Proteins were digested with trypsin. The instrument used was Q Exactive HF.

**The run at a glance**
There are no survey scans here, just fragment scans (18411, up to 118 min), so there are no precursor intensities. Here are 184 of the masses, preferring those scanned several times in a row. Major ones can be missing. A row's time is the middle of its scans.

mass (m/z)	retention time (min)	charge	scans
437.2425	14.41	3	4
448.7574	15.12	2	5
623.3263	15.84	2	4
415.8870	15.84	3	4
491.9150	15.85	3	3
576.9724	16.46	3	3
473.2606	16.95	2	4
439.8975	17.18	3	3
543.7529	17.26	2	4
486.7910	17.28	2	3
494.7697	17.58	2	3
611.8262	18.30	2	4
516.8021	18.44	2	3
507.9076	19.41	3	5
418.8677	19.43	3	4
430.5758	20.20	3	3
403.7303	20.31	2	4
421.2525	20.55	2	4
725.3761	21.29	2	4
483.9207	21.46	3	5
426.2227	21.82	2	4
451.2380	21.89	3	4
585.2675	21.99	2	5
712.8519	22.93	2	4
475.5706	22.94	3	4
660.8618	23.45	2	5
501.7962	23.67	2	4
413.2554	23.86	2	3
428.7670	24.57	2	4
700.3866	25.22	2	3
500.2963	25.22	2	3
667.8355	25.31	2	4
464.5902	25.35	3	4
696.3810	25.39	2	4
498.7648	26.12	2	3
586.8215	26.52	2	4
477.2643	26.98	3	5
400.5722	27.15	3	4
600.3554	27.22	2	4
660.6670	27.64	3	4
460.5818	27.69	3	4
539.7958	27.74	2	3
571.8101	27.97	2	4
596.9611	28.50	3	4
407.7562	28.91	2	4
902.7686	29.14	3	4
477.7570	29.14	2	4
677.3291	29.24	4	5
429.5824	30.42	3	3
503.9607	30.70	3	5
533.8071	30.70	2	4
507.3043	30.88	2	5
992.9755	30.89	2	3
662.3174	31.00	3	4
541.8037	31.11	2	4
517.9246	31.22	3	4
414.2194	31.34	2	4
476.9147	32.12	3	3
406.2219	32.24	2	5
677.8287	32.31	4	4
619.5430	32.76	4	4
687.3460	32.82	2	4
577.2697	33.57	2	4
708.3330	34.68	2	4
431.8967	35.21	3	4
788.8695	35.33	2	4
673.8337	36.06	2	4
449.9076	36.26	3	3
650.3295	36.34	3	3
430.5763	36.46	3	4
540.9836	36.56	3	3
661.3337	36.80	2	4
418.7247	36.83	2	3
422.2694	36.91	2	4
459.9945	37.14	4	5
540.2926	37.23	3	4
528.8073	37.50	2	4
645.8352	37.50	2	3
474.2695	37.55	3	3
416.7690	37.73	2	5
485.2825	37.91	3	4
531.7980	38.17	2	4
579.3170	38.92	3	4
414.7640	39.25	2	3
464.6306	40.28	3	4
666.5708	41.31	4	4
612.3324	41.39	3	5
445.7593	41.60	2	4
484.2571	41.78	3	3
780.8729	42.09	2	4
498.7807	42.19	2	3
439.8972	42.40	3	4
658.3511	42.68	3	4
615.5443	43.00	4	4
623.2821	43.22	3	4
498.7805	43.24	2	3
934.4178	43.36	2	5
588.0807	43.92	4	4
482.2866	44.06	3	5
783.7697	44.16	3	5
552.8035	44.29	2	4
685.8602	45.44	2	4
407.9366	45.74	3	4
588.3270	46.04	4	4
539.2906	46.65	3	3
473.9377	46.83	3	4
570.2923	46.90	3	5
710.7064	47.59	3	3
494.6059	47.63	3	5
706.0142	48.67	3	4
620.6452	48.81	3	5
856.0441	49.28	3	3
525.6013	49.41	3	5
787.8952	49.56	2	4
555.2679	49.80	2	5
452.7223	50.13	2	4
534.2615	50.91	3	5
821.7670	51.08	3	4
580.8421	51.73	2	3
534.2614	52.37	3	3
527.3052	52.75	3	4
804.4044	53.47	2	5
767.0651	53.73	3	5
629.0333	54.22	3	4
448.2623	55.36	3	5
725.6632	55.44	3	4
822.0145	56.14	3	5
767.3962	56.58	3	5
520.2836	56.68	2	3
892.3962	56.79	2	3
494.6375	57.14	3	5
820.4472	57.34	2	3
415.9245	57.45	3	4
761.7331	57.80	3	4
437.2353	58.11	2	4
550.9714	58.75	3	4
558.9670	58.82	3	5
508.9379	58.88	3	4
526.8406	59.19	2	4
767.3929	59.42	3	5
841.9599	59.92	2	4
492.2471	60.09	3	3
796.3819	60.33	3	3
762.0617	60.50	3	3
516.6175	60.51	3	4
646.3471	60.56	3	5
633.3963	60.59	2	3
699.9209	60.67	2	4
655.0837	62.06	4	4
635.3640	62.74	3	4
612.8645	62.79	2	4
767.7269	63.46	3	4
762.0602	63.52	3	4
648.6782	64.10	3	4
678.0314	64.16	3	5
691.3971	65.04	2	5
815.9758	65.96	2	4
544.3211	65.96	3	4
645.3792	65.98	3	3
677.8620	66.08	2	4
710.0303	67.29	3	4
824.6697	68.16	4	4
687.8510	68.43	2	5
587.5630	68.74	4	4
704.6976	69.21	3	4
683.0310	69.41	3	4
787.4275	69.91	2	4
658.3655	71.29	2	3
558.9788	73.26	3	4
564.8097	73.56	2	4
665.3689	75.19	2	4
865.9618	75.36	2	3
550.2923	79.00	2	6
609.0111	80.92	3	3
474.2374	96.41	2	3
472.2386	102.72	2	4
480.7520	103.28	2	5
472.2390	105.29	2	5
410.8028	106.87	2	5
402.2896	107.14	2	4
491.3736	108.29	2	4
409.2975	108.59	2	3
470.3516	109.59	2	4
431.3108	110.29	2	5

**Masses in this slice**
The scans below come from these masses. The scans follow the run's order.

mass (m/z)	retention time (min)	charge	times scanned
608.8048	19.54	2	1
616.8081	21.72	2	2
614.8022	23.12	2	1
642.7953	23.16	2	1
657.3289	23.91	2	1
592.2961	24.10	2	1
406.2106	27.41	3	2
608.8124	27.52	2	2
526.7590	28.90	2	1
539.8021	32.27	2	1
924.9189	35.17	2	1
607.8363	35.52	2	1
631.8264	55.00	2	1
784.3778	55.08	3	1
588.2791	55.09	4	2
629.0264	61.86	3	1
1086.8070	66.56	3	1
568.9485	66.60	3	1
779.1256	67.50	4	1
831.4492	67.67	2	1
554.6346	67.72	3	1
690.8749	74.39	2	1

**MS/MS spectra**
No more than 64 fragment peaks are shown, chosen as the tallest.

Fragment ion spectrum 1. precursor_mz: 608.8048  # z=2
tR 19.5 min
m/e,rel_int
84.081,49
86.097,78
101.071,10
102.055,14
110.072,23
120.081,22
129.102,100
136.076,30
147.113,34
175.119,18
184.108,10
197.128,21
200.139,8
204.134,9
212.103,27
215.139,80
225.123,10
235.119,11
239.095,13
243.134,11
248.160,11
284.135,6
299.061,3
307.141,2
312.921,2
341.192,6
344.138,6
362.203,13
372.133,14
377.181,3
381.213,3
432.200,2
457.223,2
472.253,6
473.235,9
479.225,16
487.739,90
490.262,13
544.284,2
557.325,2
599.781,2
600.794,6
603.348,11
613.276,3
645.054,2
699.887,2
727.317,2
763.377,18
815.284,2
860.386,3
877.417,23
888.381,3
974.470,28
What each peak is: 84.08 (imm K-17), 86.10 (imm L/I), 101.07 (imm Q), 102.06 (a1), 129.10 (y1-18), 147.11 (y1), 184.11 (int. PN-28), 212.10 (int. PN), 215.14 (a2), 225.12 (b2-18), 243.13 (b2), 248.16 (y2), 362.20 (y3), 372.13 (int. PNC[Carbamidomethyl]), 472.25 (y4-18), 473.24 (y4-17), 479.23 (y8-17^2+), 487.74 (y8^2+), 490.26 (y4), 544.28 (y9^2+), 603.35 (y5), 613.28 (int. PNC[Carbamidomethyl]IQ), 727.32 (int. PNC[Carbamidomethyl]IQN), 763.38 (y6), 860.39 (y7-17), 877.42 (y7), 974.47 (y8)
Sequence: ELPNC[Carbamidomethyl]IQNTK
ID confidence: 0.99

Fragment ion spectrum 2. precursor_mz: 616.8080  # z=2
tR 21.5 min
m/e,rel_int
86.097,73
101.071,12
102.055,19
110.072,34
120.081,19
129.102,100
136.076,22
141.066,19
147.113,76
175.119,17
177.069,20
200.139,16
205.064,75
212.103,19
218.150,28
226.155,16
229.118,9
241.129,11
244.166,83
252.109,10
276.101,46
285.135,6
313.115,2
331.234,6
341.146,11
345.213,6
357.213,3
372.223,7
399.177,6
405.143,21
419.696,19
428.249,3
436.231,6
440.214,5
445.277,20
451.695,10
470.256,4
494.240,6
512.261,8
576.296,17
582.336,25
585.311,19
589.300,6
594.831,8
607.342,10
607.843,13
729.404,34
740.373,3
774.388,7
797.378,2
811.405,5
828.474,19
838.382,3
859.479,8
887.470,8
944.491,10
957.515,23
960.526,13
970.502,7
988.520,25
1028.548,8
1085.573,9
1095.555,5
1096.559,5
What each peak is: 86.10 (imm L/I), 102.06 (imm E), 110.07 (imm H), 120.08 (imm F), 129.10 (y1-18), 141.07 (b2-64), 147.11 (y1), 177.07 (a2), 200.14 (y2-18), 205.06 (b2), 212.10 (b3-64), 218.15 (y2), 229.12 (int. EV), 252.11 (int. HN), 276.10 (b3), 285.14 (int. FH), 331.23 (y3), 341.15 (b4-64), 399.18 (int. FHN), 405.14 (b4), 428.25 (y4-17), 436.23 (int. HNLA), 440.21 (b5-64), 445.28 (y4), 451.70 (b8^2+), 470.26 (y8-18^2+), 512.26 (int. FHNL), 582.34 (y5), 729.40 (y6), 828.47 (y7), 838.38 (b8-64), 957.52 (y8), 1028.55 (y9), 1085.57 (y10)
Sequence: M[Oxidation]GAEVFHNLAK
ID confidence: 0.99

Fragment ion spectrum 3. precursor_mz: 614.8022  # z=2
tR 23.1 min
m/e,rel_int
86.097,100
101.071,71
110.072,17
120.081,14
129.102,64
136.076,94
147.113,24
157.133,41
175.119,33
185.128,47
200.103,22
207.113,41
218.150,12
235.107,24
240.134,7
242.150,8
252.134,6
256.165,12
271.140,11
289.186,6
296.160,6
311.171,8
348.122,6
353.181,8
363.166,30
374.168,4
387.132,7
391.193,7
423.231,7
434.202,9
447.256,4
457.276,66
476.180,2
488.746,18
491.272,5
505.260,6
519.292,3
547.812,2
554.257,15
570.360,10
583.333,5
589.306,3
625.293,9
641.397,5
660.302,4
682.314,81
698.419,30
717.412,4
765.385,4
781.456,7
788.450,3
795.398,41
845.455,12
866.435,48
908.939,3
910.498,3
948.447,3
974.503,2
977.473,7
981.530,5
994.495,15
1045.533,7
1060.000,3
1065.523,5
What each peak is: 86.10 (imm L/I), 101.07 (imm Q), 136.08 (imm Y), 157.13 (int. AL-28), 175.12 (y1), 185.13 (int. AL), 200.10 (int. AQ), 207.11 (a2), 235.11 (b2), 242.15 (int. ALG), 271.14 (int. AQA), 363.17 (b3), 374.17 (y3-17), 391.19 (y3), 434.20 (b4), 488.75 (y9-18^2+), 554.26 (y4), 625.29 (y5), 682.31 (y6), 795.40 (y7), 866.44 (y8), 977.47 (y9-17), 994.50 (y9), 1065.52 (y10)
Sequence: YAQALGAYSER
ID confidence: 0.99

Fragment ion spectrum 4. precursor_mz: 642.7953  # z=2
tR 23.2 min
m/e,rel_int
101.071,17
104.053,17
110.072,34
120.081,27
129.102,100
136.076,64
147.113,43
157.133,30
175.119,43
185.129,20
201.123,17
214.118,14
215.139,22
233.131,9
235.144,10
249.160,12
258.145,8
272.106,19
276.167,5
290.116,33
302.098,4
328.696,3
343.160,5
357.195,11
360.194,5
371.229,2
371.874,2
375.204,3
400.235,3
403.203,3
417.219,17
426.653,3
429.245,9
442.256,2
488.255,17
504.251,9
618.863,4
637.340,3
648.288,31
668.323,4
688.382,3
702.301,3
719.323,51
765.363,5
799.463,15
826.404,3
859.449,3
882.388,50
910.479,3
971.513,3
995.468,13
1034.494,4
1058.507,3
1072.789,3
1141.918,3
What each peak is: 104.05 (imm M), 136.08 (imm Y), 175.12 (y1), 215.14 (int. TI), 272.11 (b3-18), 290.12 (b3), 360.19 (y3), 375.20 (a4), 403.20 (b4), 417.22 (y4), 488.26 (y5), 648.29 (y6), 702.30 (y7-17), 719.32 (y7), 882.39 (y8), 995.47 (y9)
Sequence: MGTIYAC[Carbamidomethyl]AGANR
ID confidence: 0.99

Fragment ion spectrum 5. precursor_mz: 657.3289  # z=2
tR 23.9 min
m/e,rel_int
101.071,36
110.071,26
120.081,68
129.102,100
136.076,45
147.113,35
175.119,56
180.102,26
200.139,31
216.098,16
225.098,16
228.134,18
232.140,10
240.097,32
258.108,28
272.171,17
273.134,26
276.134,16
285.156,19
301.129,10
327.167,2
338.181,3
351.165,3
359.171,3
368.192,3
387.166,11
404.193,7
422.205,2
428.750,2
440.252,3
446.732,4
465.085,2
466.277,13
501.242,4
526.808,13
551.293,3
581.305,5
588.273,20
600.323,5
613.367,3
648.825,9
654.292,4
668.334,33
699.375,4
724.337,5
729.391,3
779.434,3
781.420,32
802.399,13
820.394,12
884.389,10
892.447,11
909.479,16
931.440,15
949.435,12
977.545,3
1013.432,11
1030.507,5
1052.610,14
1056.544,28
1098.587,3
What each peak is: 101.07 (imm Q), 120.08 (imm F), 136.08 (imm Y), 175.12 (y1), 240.10 (b2-18), 258.11 (b2), 387.17 (b3-18), 404.19 (int. QFQ), 446.73 (y7-17^2+), 466.28 (y3), 581.31 (y4), 668.33 (y5), 781.42 (y6), 892.45 (y7-17), 909.48 (y7), 1056.54 (y8)
Sequence: EQFQLSDYKR
ID confidence: 0.99

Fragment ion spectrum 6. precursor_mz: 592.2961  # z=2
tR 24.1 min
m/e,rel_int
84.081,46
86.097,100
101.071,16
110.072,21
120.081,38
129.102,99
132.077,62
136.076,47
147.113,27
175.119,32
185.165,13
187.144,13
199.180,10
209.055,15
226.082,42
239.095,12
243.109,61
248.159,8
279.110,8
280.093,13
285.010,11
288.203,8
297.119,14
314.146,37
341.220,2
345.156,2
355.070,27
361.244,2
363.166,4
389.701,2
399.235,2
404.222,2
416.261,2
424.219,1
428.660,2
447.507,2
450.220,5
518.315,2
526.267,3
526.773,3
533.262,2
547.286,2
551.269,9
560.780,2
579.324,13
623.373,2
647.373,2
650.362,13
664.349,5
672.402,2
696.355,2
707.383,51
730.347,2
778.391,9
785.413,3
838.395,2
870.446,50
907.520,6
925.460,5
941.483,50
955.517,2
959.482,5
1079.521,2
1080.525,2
What each peak is: 86.10 (imm L/I), 101.07 (imm Q), 136.08 (imm Y), 175.12 (y1), 226.08 (b2-17), 243.11 (b2), 288.20 (y2), 297.12 (b3-17), 314.15 (b3), 363.17 (int. QAY), 399.24 (y3-17), 416.26 (y3), 579.32 (y4), 650.36 (y5), 707.38 (y6), 870.45 (y7), 941.48 (y8)
Sequence: NQAYGAYQLR
ID confidence: 0.99

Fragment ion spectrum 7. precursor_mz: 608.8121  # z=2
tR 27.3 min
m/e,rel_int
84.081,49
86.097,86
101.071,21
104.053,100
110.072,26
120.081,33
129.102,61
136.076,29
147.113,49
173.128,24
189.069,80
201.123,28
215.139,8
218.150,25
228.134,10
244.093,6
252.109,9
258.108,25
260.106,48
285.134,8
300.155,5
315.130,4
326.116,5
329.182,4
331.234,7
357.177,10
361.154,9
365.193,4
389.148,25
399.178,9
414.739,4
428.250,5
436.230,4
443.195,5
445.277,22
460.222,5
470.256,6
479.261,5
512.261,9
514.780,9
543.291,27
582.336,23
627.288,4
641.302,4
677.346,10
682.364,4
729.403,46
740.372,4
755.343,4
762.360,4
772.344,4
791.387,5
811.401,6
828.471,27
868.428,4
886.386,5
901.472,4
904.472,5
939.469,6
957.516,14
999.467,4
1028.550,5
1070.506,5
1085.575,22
Against scan 2, the neutral mass is about 15.99 Da lighter. The peaks in common include scan 2's y3, y4, y5, y6, y7, y8, y9 and y10. Shifted by that mass: scan 2's b2 to 189.07, b3 to 260.11, b4 to 389.15.
What each peak is: 84.08 (imm K-17), 86.10 (imm L/I), 104.05 (imm M), 110.07 (imm H), 120.08 (imm F), 129.10 (y1-18), 147.11 (y1), 189.07 (b2), 201.12 (y2-17), 218.15 (y2), 228.13 (int. NL), 252.11 (int. HN), 258.11 (int. GAE), 260.11 (b3), 285.13 (int. FH), 300.16 (int. AEV), 331.23 (y3), 357.18 (int. GAEV), 361.15 (a4), 365.19 (int. HNL), 389.15 (b4), 399.18 (int. FHN), 414.74 (y7^2+), 428.25 (y4-17), 436.23 (int. HNLA), 445.28 (y4), 470.26 (y8-18^2+), 479.26 (y8^2+), 512.26 (int. FHNL), 514.78 (y9^2+), 543.29 (y10^2+), 582.34 (y5), 729.40 (y6), 772.34 (b7), 828.47 (y7), 886.39 (b8), 957.52 (y8), 999.47 (b9), 1028.55 (y9), 1070.51 (b10), 1085.58 (y10)
Sequence: MGAEVFHNLAK
ID confidence: 0.99

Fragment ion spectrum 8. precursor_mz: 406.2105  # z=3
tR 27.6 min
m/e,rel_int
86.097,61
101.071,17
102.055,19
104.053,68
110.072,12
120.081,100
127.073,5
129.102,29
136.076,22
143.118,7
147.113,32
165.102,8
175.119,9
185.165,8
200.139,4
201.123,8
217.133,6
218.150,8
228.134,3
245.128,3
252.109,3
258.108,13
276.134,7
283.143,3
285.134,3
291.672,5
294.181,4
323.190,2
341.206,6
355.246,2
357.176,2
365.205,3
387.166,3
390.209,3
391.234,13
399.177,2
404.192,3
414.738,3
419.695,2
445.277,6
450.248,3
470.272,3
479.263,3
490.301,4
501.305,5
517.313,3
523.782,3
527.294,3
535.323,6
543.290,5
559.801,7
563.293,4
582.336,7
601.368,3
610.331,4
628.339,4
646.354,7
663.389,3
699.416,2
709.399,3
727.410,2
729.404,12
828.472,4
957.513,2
The same neutral mass as scan 7, at another charge and at about the same time. The peaks in common include scan 7's y4, y5, y6, y7, y7^2+, y8, y8^2+ and y10^2+.
What each peak is: 86.10 (imm L/I), 102.06 (imm E), 104.05 (imm M), 110.07 (imm H), 120.08 (imm F), 129.10 (y1-18), 147.11 (y1), 200.14 (y2-18), 201.12 (y2-17), 218.15 (y2), 228.13 (int. NL), 252.11 (int. HN), 258.11 (int. GAE), 285.13 (int. FH), 291.67 (y5^2+), 357.18 (int. GAEV), 365.21 (y6^2+), 399.18 (int. FHN), 414.74 (y7^2+), 445.28 (y4), 479.26 (y8^2+), 543.29 (y10^2+), 582.34 (y5), 729.40 (y6), 828.47 (y7), 957.51 (y8)
Sequence: MGAEVFHNLAK
ID confidence: 0.99

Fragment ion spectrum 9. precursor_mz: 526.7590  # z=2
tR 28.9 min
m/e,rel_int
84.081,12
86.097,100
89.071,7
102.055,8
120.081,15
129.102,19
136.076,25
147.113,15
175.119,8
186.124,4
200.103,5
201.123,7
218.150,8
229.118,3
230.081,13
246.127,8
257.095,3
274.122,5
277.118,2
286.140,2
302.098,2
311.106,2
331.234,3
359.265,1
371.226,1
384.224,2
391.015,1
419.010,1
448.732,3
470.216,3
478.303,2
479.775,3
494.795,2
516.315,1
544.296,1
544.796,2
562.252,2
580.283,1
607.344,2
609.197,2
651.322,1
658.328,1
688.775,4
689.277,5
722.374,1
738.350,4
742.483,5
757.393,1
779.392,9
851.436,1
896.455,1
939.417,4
What each peak is: 84.08 (imm K-17), 86.10 (imm L/I), 102.06 (imm E), 120.08 (imm F), 129.10 (y1-18), 147.11 (y1), 201.12 (y2-17), 218.15 (y2), 246.13 (a2), 274.12 (b2), 277.12 (int. EF), 302.10 (int. GDE), 331.23 (y3), 470.22 (y8^2+), 478.30 (y4), 607.34 (y5), 722.37 (y6), 779.39 (y7), 939.42 (y8)
Sequence: LC[Carbamidomethyl]GDEFIAK
ID confidence: 0.99

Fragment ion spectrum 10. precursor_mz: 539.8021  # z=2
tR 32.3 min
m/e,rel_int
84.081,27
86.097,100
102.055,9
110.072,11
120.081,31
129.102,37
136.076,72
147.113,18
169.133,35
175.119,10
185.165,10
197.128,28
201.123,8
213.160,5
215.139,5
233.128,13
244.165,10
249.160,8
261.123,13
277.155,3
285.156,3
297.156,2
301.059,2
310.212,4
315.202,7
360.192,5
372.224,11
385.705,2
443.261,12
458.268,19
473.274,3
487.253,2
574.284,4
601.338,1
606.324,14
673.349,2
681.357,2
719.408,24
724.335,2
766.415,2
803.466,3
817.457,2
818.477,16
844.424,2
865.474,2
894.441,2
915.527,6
What each peak is: 84.08 (imm K-17), 86.10 (imm L/I), 129.10 (y1-18), 136.08 (imm Y), 147.11 (y1), 169.13 (int. PV-28), 185.17 (int. VL-28), 197.13 (int. PV), 201.12 (y2-17), 213.16 (int. VL), 233.13 (a2), 249.16 (int. LY-28), 261.12 (b2), 277.16 (int. LY), 297.16 (int. AGPA), 310.21 (int. PVL), 315.20 (y3), 360.19 (b3), 372.22 (y4), 443.26 (y5), 458.27 (y9^2+), 473.27 (b4), 601.34 (int. PVLYAG), 606.32 (y6), 719.41 (y7), 818.48 (y8), 915.53 (y9)
Sequence: YPVLYAGPAK
ID confidence: 0.99

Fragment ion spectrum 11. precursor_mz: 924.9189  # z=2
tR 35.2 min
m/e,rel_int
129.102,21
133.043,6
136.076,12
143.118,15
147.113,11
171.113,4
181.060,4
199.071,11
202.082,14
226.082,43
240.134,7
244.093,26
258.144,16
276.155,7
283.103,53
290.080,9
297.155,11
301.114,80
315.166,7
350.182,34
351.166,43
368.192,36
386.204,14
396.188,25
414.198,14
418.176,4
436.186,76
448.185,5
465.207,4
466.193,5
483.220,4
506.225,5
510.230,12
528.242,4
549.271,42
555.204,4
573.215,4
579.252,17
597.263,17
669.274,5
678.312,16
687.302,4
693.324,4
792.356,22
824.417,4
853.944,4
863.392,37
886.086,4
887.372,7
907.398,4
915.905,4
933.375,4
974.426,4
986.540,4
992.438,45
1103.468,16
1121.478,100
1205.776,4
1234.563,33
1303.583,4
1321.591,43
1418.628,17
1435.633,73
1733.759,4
What each peak is: 129.10 (y1-18), 133.04 (imm C(cam)), 143.12 (int. GI-28), 147.11 (y1), 171.11 (int. GI), 202.08 (int. NS), 226.08 (b2-18), 244.09 (b2), 258.14 (y2-18), 276.16 (y2), 283.10 (b3-18), 290.08 (int. C[Carbamidomethyl]E), 297.16 (int. INS-18), 301.11 (b3), 315.17 (int. INS), 386.20 (a4), 396.19 (b4-18), 414.20 (b4), 418.18 (y3-18), 436.19 (y3), 510.23 (b5-18), 528.24 (b5), 549.27 (y4), 597.26 (b6-18), 678.31 (y5), 792.36 (y6), 863.39 (y7), 915.91 (p-18^2+), 974.43 (y8-18), 992.44 (y8), 1103.47 (y9-18), 1121.48 (y9), 1234.56 (y10), 1303.58 (y11-18), 1321.59 (y11), 1435.63 (y12)
Sequence: ENGINSIEEANEIC[Carbamidomethyl]EK
ID confidence: 0.99

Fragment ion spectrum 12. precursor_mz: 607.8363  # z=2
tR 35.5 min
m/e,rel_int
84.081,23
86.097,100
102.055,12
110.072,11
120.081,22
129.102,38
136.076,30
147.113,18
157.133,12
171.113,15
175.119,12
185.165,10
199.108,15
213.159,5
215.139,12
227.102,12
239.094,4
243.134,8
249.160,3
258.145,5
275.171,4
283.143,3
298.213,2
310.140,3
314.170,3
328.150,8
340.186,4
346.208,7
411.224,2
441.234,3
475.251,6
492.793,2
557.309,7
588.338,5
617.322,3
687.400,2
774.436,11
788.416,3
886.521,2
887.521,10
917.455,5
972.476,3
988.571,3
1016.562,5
What each peak is: 84.08 (imm K-17), 86.10 (imm L/I), 102.06 (imm E), 129.10 (y1-18), 147.11 (y1), 171.11 (a2), 185.17 (int. VL-28), 199.11 (b2), 213.16 (int. VL), 215.14 (int. EL-28), 227.10 (int. PE), 243.13 (int. EL), 258.15 (y2-17), 275.17 (y2), 310.14 (b3-18), 314.17 (int. LEA), 328.15 (b3), 340.19 (int. PEL), 346.21 (y3), 441.23 (b4), 475.25 (y4), 557.31 (y10^2+), 588.34 (y5), 687.40 (y6), 774.44 (y7), 887.52 (y8), 1016.56 (y9)
Sequence: TPELSVLEAQK
ID confidence: 0.99

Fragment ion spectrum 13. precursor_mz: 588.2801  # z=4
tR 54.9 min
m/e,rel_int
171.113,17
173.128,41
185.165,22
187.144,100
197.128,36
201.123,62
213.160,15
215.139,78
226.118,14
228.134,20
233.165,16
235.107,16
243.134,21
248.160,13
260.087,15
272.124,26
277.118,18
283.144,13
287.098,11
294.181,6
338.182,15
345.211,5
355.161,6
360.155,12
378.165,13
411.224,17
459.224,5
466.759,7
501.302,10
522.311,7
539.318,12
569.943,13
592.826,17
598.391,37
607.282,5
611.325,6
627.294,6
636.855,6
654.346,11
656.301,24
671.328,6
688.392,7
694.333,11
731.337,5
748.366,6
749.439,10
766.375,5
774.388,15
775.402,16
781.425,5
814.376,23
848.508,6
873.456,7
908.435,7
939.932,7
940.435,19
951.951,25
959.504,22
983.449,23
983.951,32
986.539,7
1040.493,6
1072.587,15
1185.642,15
What each peak is: 248.16 (y2), 272.12 (b3), 411.22 (y3), 539.32 (y4), 654.35 (y5), 814.38 (y6), 939.93 (y15^2+), 983.45 (y16^2+), 983.95 (y16^2+ isotope)
Sequence: AAELSGDFKELM[Oxidation]DLC[Carbamidomethyl]DKYTK
ID confidence: 0.90

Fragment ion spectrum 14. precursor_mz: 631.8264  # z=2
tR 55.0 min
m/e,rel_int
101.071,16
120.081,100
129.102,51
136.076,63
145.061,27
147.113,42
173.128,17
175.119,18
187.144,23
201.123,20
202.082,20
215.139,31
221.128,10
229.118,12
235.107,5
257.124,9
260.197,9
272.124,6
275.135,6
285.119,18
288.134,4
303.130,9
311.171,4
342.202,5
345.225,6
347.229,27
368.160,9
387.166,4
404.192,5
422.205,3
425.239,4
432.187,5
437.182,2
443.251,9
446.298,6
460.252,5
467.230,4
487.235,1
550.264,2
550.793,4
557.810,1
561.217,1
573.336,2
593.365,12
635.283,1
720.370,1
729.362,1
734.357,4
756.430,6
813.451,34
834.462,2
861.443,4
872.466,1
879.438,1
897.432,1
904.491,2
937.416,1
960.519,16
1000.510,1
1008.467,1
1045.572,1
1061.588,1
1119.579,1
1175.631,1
What each peak is: 120.08 (imm F), 129.10 (y1-18), 136.08 (imm Y), 145.06 (b2), 147.11 (y1), 173.13 (int. SL-28), 201.12 (int. SL), 202.08 (b3), 260.20 (y2), 275.14 (a4), 285.12 (b4-18), 303.13 (b4), 347.23 (y3), 368.16 (int. FGY), 432.19 (b5-18), 446.30 (y4), 467.23 (int. GYFV), 550.79 (y10-18^2+), 593.37 (y5), 756.43 (y6), 813.45 (y7), 960.52 (y8)
Sequence: SGGTFGYFVSLK
ID confidence: 0.99

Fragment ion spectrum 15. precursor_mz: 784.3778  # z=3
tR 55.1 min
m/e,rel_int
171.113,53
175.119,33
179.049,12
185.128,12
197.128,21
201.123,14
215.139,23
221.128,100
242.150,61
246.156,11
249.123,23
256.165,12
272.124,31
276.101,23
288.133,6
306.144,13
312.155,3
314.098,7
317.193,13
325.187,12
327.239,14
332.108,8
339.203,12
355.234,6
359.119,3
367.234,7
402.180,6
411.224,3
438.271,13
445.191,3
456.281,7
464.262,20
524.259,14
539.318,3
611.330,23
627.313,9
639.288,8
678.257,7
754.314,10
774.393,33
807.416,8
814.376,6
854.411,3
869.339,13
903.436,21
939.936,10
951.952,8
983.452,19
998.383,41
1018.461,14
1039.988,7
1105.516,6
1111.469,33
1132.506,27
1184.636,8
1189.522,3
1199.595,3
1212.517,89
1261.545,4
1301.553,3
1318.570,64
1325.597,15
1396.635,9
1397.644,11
What each peak is: 272.12 (b3), 411.22 (y3), 539.32 (y4), 814.38 (y6), 939.94 (y15^2+), 983.45 (y16^2+), 1039.99 (y17^2+), 1189.52 (y9)
Sequence: AAELSGDFKELM[Oxidation]DLC[Carbamidomethyl]DKYTK as its M+1 isotope
ID confidence: 0.80
Alternatives: something unlisted 0.20

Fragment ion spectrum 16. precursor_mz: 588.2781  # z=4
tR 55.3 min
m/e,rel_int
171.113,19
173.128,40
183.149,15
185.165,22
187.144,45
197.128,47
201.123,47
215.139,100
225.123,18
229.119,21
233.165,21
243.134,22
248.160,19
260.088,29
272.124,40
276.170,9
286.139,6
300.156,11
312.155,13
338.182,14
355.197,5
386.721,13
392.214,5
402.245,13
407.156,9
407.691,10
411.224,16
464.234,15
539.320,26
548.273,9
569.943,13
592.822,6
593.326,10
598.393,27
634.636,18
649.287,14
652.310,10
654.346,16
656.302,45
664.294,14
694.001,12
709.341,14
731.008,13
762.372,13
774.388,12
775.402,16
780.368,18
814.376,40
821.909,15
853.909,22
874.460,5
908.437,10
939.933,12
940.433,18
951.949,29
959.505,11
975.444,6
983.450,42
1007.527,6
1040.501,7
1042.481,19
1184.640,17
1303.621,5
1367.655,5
The same precursor as scan 13 and at about the same time. Shared peaks include scan 13's b3, y2, y3, y4, y5, y6, y15^2+ and y16^2+.
What each peak is: 248.16 (y2), 260.09 (int. SGD), 272.12 (b3), 407.16 (int. SGDF), 407.69 (y6^2+), 411.22 (y3), 464.23 (y7^2+), 539.32 (y4), 654.35 (y5), 780.37 (y12^2+), 814.38 (y6), 821.91 (y13-64^2+), 853.91 (y13^2+), 939.93 (y15^2+), 940.43 (y15^2+ isotope), 983.45 (y16^2+), 1042.48 (y8), 1367.66 (y11-64)
Sequence: AAELSGDFKELM[Oxidation]DLC[Carbamidomethyl]DKYTK
ID confidence: 0.99

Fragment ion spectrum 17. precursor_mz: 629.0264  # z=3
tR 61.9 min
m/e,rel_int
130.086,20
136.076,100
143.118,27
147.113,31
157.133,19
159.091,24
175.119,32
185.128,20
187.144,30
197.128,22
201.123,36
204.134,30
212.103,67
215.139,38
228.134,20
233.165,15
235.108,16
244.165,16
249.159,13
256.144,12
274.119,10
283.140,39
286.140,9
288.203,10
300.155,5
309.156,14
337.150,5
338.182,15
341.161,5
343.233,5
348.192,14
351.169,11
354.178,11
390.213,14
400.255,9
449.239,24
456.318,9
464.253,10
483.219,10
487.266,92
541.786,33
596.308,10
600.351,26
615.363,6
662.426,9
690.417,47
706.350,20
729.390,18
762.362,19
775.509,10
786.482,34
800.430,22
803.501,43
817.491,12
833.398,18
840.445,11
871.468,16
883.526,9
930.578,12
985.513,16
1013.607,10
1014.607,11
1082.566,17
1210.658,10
What each peak is: 130.09 (y1-17), 136.08 (imm Y), 147.11 (y1), 157.13 (int. AI-28), 159.09 (imm W), 185.13 (int. AI), 187.14 (int. IT-28), 197.13 (int. IT-18), 204.13 (y2), 212.10 (int. PN), 215.14 (int. IT), 235.11 (int. YA), 283.14 (int. PNA), 341.16 (int. PWG), 343.23 (b3), 348.19 (int. IYA), 354.18 (int. PNAA), 390.21 (y3), 449.24 (int. TIYA), 456.32 (b4), 483.22 (int. PNAAE), 487.27 (y4), 541.79 (y10^2+), 596.31 (int. PNAAEL), 600.35 (y5), 662.43 (a6), 690.42 (b6), 729.39 (y6), 775.51 (a7), 786.48 (b7-17), 800.43 (y7), 803.50 (b7), 871.47 (y8), 883.53 (b8-17), 985.51 (y9), 1014.61 (b9), 1082.57 (y10)
Sequence: KITIYAIPNAAELPWGK
ID confidence: 0.99

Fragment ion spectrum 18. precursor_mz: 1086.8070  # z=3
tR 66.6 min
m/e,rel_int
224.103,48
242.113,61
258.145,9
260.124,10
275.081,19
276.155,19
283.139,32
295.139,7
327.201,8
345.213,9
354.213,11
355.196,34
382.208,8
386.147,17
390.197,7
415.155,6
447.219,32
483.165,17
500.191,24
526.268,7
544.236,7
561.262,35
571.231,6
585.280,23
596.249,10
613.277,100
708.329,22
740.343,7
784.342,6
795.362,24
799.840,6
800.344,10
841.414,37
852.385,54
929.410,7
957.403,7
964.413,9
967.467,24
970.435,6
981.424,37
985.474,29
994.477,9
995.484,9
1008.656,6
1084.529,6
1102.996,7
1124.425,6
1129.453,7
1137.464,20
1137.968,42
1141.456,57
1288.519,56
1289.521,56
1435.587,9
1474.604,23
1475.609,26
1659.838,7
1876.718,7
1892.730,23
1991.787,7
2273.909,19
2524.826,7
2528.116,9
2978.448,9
What each peak is: 242.11 (b3-18), 258.15 (y2-18), 260.12 (b3), 275.08 (int. C[Carbamidomethyl]N), 276.16 (y2), 283.14 (int. PAN), 355.20 (b4-18), 382.21 (int. PANV), 386.15 (int. PGAC[Carbamidomethyl]), 390.20 (y3), 415.16 (int. NGNE), 447.22 (y4), 500.19 (int. PGAC[Carbamidomethyl]N), 544.24 (y5-17), 561.26 (y5), 571.23 (y10^2+), 613.28 (int. PGAC[Carbamidomethyl]NI), 708.33 (y6), 740.34 (b8-18), 795.36 (y7), 852.39 (y8), 967.47 (b10-18), 981.42 (y9), 985.47 (b10), 1124.43 (y10-17), 1137.46 (y20^2+), 1137.97 (y20^2+ isotope), 1141.46 (y10), 1288.52 (y11), 1289.52 (y11 isotope), 1474.60 (y12), 1475.61 (y12 isotope), 1892.73 (y16), 1991.79 (y17)
Sequence: GTTLPGAC[Carbamidomethyl]NIPANVGSC[Carbamidomethyl]NWFC[Carbamidomethyl]EGSFNGNEK
ID confidence: 0.99

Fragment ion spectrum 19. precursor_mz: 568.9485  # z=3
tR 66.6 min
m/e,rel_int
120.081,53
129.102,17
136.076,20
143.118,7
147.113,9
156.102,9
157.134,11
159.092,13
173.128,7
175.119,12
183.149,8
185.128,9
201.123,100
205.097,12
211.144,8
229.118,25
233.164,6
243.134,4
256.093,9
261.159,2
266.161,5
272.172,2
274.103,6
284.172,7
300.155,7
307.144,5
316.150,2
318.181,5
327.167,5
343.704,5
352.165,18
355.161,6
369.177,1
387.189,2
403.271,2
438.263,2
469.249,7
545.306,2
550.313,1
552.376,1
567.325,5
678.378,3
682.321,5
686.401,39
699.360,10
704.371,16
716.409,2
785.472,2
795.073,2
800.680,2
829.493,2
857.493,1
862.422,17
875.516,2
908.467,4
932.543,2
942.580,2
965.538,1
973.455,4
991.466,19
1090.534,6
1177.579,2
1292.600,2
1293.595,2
What each peak is: 129.10 (y1-18), 136.08 (imm Y), 147.11 (y1), 201.12 (a2), 229.12 (b2), 256.09 (int. ADS-18), 266.16 (y2-18), 274.10 (int. ADS), 284.17 (y2), 300.16 (int. IAD), 316.15 (int. SVE), 387.19 (int. IADS), 469.25 (y4), 682.32 (y12^2+), 699.36 (y6), 862.42 (y7), 973.46 (y8-18), 991.47 (y8), 1090.53 (y9), 1177.58 (y10), 1292.60 (y11), 1293.60 (y11 isotope)
Sequence: DIIADSVEYMVNAHK
ID confidence: 0.99

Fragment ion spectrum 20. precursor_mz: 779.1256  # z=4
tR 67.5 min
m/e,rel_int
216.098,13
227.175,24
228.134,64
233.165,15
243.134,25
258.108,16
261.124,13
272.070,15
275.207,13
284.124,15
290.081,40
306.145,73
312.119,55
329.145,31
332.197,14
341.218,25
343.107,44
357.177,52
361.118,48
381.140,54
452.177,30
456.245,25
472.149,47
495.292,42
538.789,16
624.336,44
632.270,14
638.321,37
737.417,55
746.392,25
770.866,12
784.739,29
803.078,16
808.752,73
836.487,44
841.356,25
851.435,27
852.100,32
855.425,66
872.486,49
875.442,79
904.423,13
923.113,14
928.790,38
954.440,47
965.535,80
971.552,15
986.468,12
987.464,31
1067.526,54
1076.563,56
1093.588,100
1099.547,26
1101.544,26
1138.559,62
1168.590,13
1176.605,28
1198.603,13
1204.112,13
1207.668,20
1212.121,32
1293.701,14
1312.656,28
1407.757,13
What each peak is: 275.21 (y2), 312.12 (b3-18), 343.11 (int. AEC[Carbamidomethyl]-18), 357.18 (int. ELN), 361.12 (int. AEC[Carbamidomethyl]), 472.15 (b4-18), 495.29 (y4), 538.79 (y9-17^2+), 624.34 (y5), 737.42 (y6), 746.39 (y20^3+), 784.74 (y21^3+), 836.49 (y7), 851.44 (y23^3+), 965.54 (y8), 1076.56 (y9-17), 1093.59 (y9), 1176.61 (y21^2+), 1212.12 (y22^2+), 1293.70 (y11), 1407.76 (y12)
Sequence: EAEC[Carbamidomethyl]AEADSGRLSSELNSLQEVLEGYKK as its M+1 isotope
ID confidence: 0.90

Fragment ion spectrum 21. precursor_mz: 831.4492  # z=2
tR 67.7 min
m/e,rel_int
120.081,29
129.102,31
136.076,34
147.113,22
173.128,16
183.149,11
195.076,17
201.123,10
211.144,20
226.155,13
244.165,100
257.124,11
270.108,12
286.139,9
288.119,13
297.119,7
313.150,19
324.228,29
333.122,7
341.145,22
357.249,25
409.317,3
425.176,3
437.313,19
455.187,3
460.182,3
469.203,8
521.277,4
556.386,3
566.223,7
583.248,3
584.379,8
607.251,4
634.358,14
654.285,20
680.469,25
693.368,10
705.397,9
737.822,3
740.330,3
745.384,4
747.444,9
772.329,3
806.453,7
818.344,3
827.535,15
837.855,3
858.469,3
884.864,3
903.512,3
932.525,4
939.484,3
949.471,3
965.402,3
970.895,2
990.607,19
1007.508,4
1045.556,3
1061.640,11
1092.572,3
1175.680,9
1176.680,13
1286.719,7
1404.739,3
What each peak is: 120.08 (imm F), 129.10 (y1-18), 136.08 (imm Y), 147.11 (y1), 183.15 (int. PL-28), 211.14 (int. PL), 226.16 (y2-18), 244.17 (y2), 257.12 (int. GAQ), 270.11 (b3-18), 288.12 (b3), 324.23 (int. PLL), 341.15 (b4-18), 357.25 (y3), 437.31 (int. PLLI), 469.20 (b5-18), 521.28 (int. YFPL), 583.25 (b6-18), 654.29 (b7-18), 680.47 (y6), 827.54 (y7), 965.40 (b9-17), 990.61 (y8), 1061.64 (y9), 1175.68 (y10), 1286.72 (y11-17)
Sequence: ETGAQNAYFPLLIPK
ID confidence: 0.99

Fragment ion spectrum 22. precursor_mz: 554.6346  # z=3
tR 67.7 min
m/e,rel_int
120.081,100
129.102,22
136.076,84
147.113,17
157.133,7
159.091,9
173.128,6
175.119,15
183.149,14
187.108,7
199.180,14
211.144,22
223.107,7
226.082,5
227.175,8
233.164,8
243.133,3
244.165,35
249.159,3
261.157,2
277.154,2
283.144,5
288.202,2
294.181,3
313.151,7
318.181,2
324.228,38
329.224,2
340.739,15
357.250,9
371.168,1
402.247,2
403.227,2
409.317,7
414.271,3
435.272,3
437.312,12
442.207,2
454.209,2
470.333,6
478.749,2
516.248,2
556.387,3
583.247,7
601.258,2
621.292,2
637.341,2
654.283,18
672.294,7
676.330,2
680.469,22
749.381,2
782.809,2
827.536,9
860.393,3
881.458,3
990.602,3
The same neutral mass as scan 21, at another charge and at about the same time. Recurring here: that scan's y1, y2, y3, y6, y7 and y8.
What each peak is: 120.08 (imm F), 129.10 (y1-18), 136.08 (imm Y), 147.11 (y1), 183.15 (int. PL-28), 199.18 (int. LL-28), 211.14 (int. PL), 227.18 (int. LL), 244.17 (y2), 324.23 (int. PLL), 340.74 (y6^2+), 357.25 (y3), 371.17 (int. GAQN), 414.27 (y7^2+), 437.31 (int. PLLI), 470.33 (y4), 583.25 (b6-18), 601.26 (b6), 654.28 (b7-18), 672.29 (b7), 680.47 (y6), 827.54 (y7), 990.60 (y8)
Sequence: ETGAQNAYFPLLIPK
ID confidence: 0.99

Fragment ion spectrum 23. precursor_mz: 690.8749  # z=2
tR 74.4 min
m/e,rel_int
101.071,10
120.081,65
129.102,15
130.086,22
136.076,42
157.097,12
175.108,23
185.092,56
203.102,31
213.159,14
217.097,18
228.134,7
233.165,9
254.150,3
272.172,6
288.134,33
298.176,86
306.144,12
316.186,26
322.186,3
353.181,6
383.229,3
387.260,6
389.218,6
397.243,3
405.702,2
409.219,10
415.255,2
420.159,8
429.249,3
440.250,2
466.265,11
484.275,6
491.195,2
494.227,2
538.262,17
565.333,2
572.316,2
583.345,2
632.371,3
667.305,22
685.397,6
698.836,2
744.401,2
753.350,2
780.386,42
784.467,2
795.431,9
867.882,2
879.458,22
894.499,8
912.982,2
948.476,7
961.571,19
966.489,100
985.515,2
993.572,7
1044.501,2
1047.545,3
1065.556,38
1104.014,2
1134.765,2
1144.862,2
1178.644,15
What each peak is: 120.08 (imm F), 175.11 (a2), 185.09 (b2-18), 203.10 (b2), 213.16 (int. LV), 298.18 (b3-18), 316.19 (b3), 322.19 (y2), 387.26 (a4), 397.24 (b4-18), 409.22 (y3), 415.26 (b4), 484.28 (b5-18), 538.26 (y4), 583.35 (b6-18), 667.31 (y5), 780.39 (y6), 879.46 (y7), 948.48 (y8-18), 966.49 (y8), 1047.55 (y9-18), 1065.56 (y9), 1178.64 (y10)
Sequence: TTLVSVLEESFR
ID confidence: 0.99

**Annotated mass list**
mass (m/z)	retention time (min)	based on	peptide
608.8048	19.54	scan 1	ELPNC[Carbamidomethyl]IQNTK
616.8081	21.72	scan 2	M[Oxidation]GAEVFHNLAK
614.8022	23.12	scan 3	YAQALGAYSER
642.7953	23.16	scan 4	MGTIYAC[Carbamidomethyl]AGANR
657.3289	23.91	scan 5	EQFQLSDYKR
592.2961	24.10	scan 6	NQAYGAYQLR
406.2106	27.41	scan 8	MGAEVFHNLAK
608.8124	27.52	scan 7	MGAEVFHNLAK
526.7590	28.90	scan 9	LC[Carbamidomethyl]GDEFIAK
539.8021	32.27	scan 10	YPVLYAGPAK
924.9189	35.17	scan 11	ENGINSIEEANEIC[Carbamidomethyl]EK
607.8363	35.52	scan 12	TPELSVLEAQK
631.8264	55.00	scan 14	SGGTFGYFVSLK
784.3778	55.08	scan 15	AAELSGDFKELM[Oxidation]DLC[Carbamidomethyl]DKYTK as its M+1 isotope (uncertain)
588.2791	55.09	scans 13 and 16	AAELSGDFKELM[Oxidation]DLC[Carbamidomethyl]DKYTK
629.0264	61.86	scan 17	KITIYAIPNAAELPWGK
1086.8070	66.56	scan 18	GTTLPGAC[Carbamidomethyl]NIPANVGSC[Carbamidomethyl]NWFC[Carbamidomethyl]EGSFNGNEK
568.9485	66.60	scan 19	DIIADSVEYMVNAHK
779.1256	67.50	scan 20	EAEC[Carbamidomethyl]AEADSGRLSSELNSLQEVLEGYKK as its M+1 isotope
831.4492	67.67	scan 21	ETGAQNAYFPLLIPK
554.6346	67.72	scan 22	ETGAQNAYFPLLIPK
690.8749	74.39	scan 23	TTLVSVLEESFR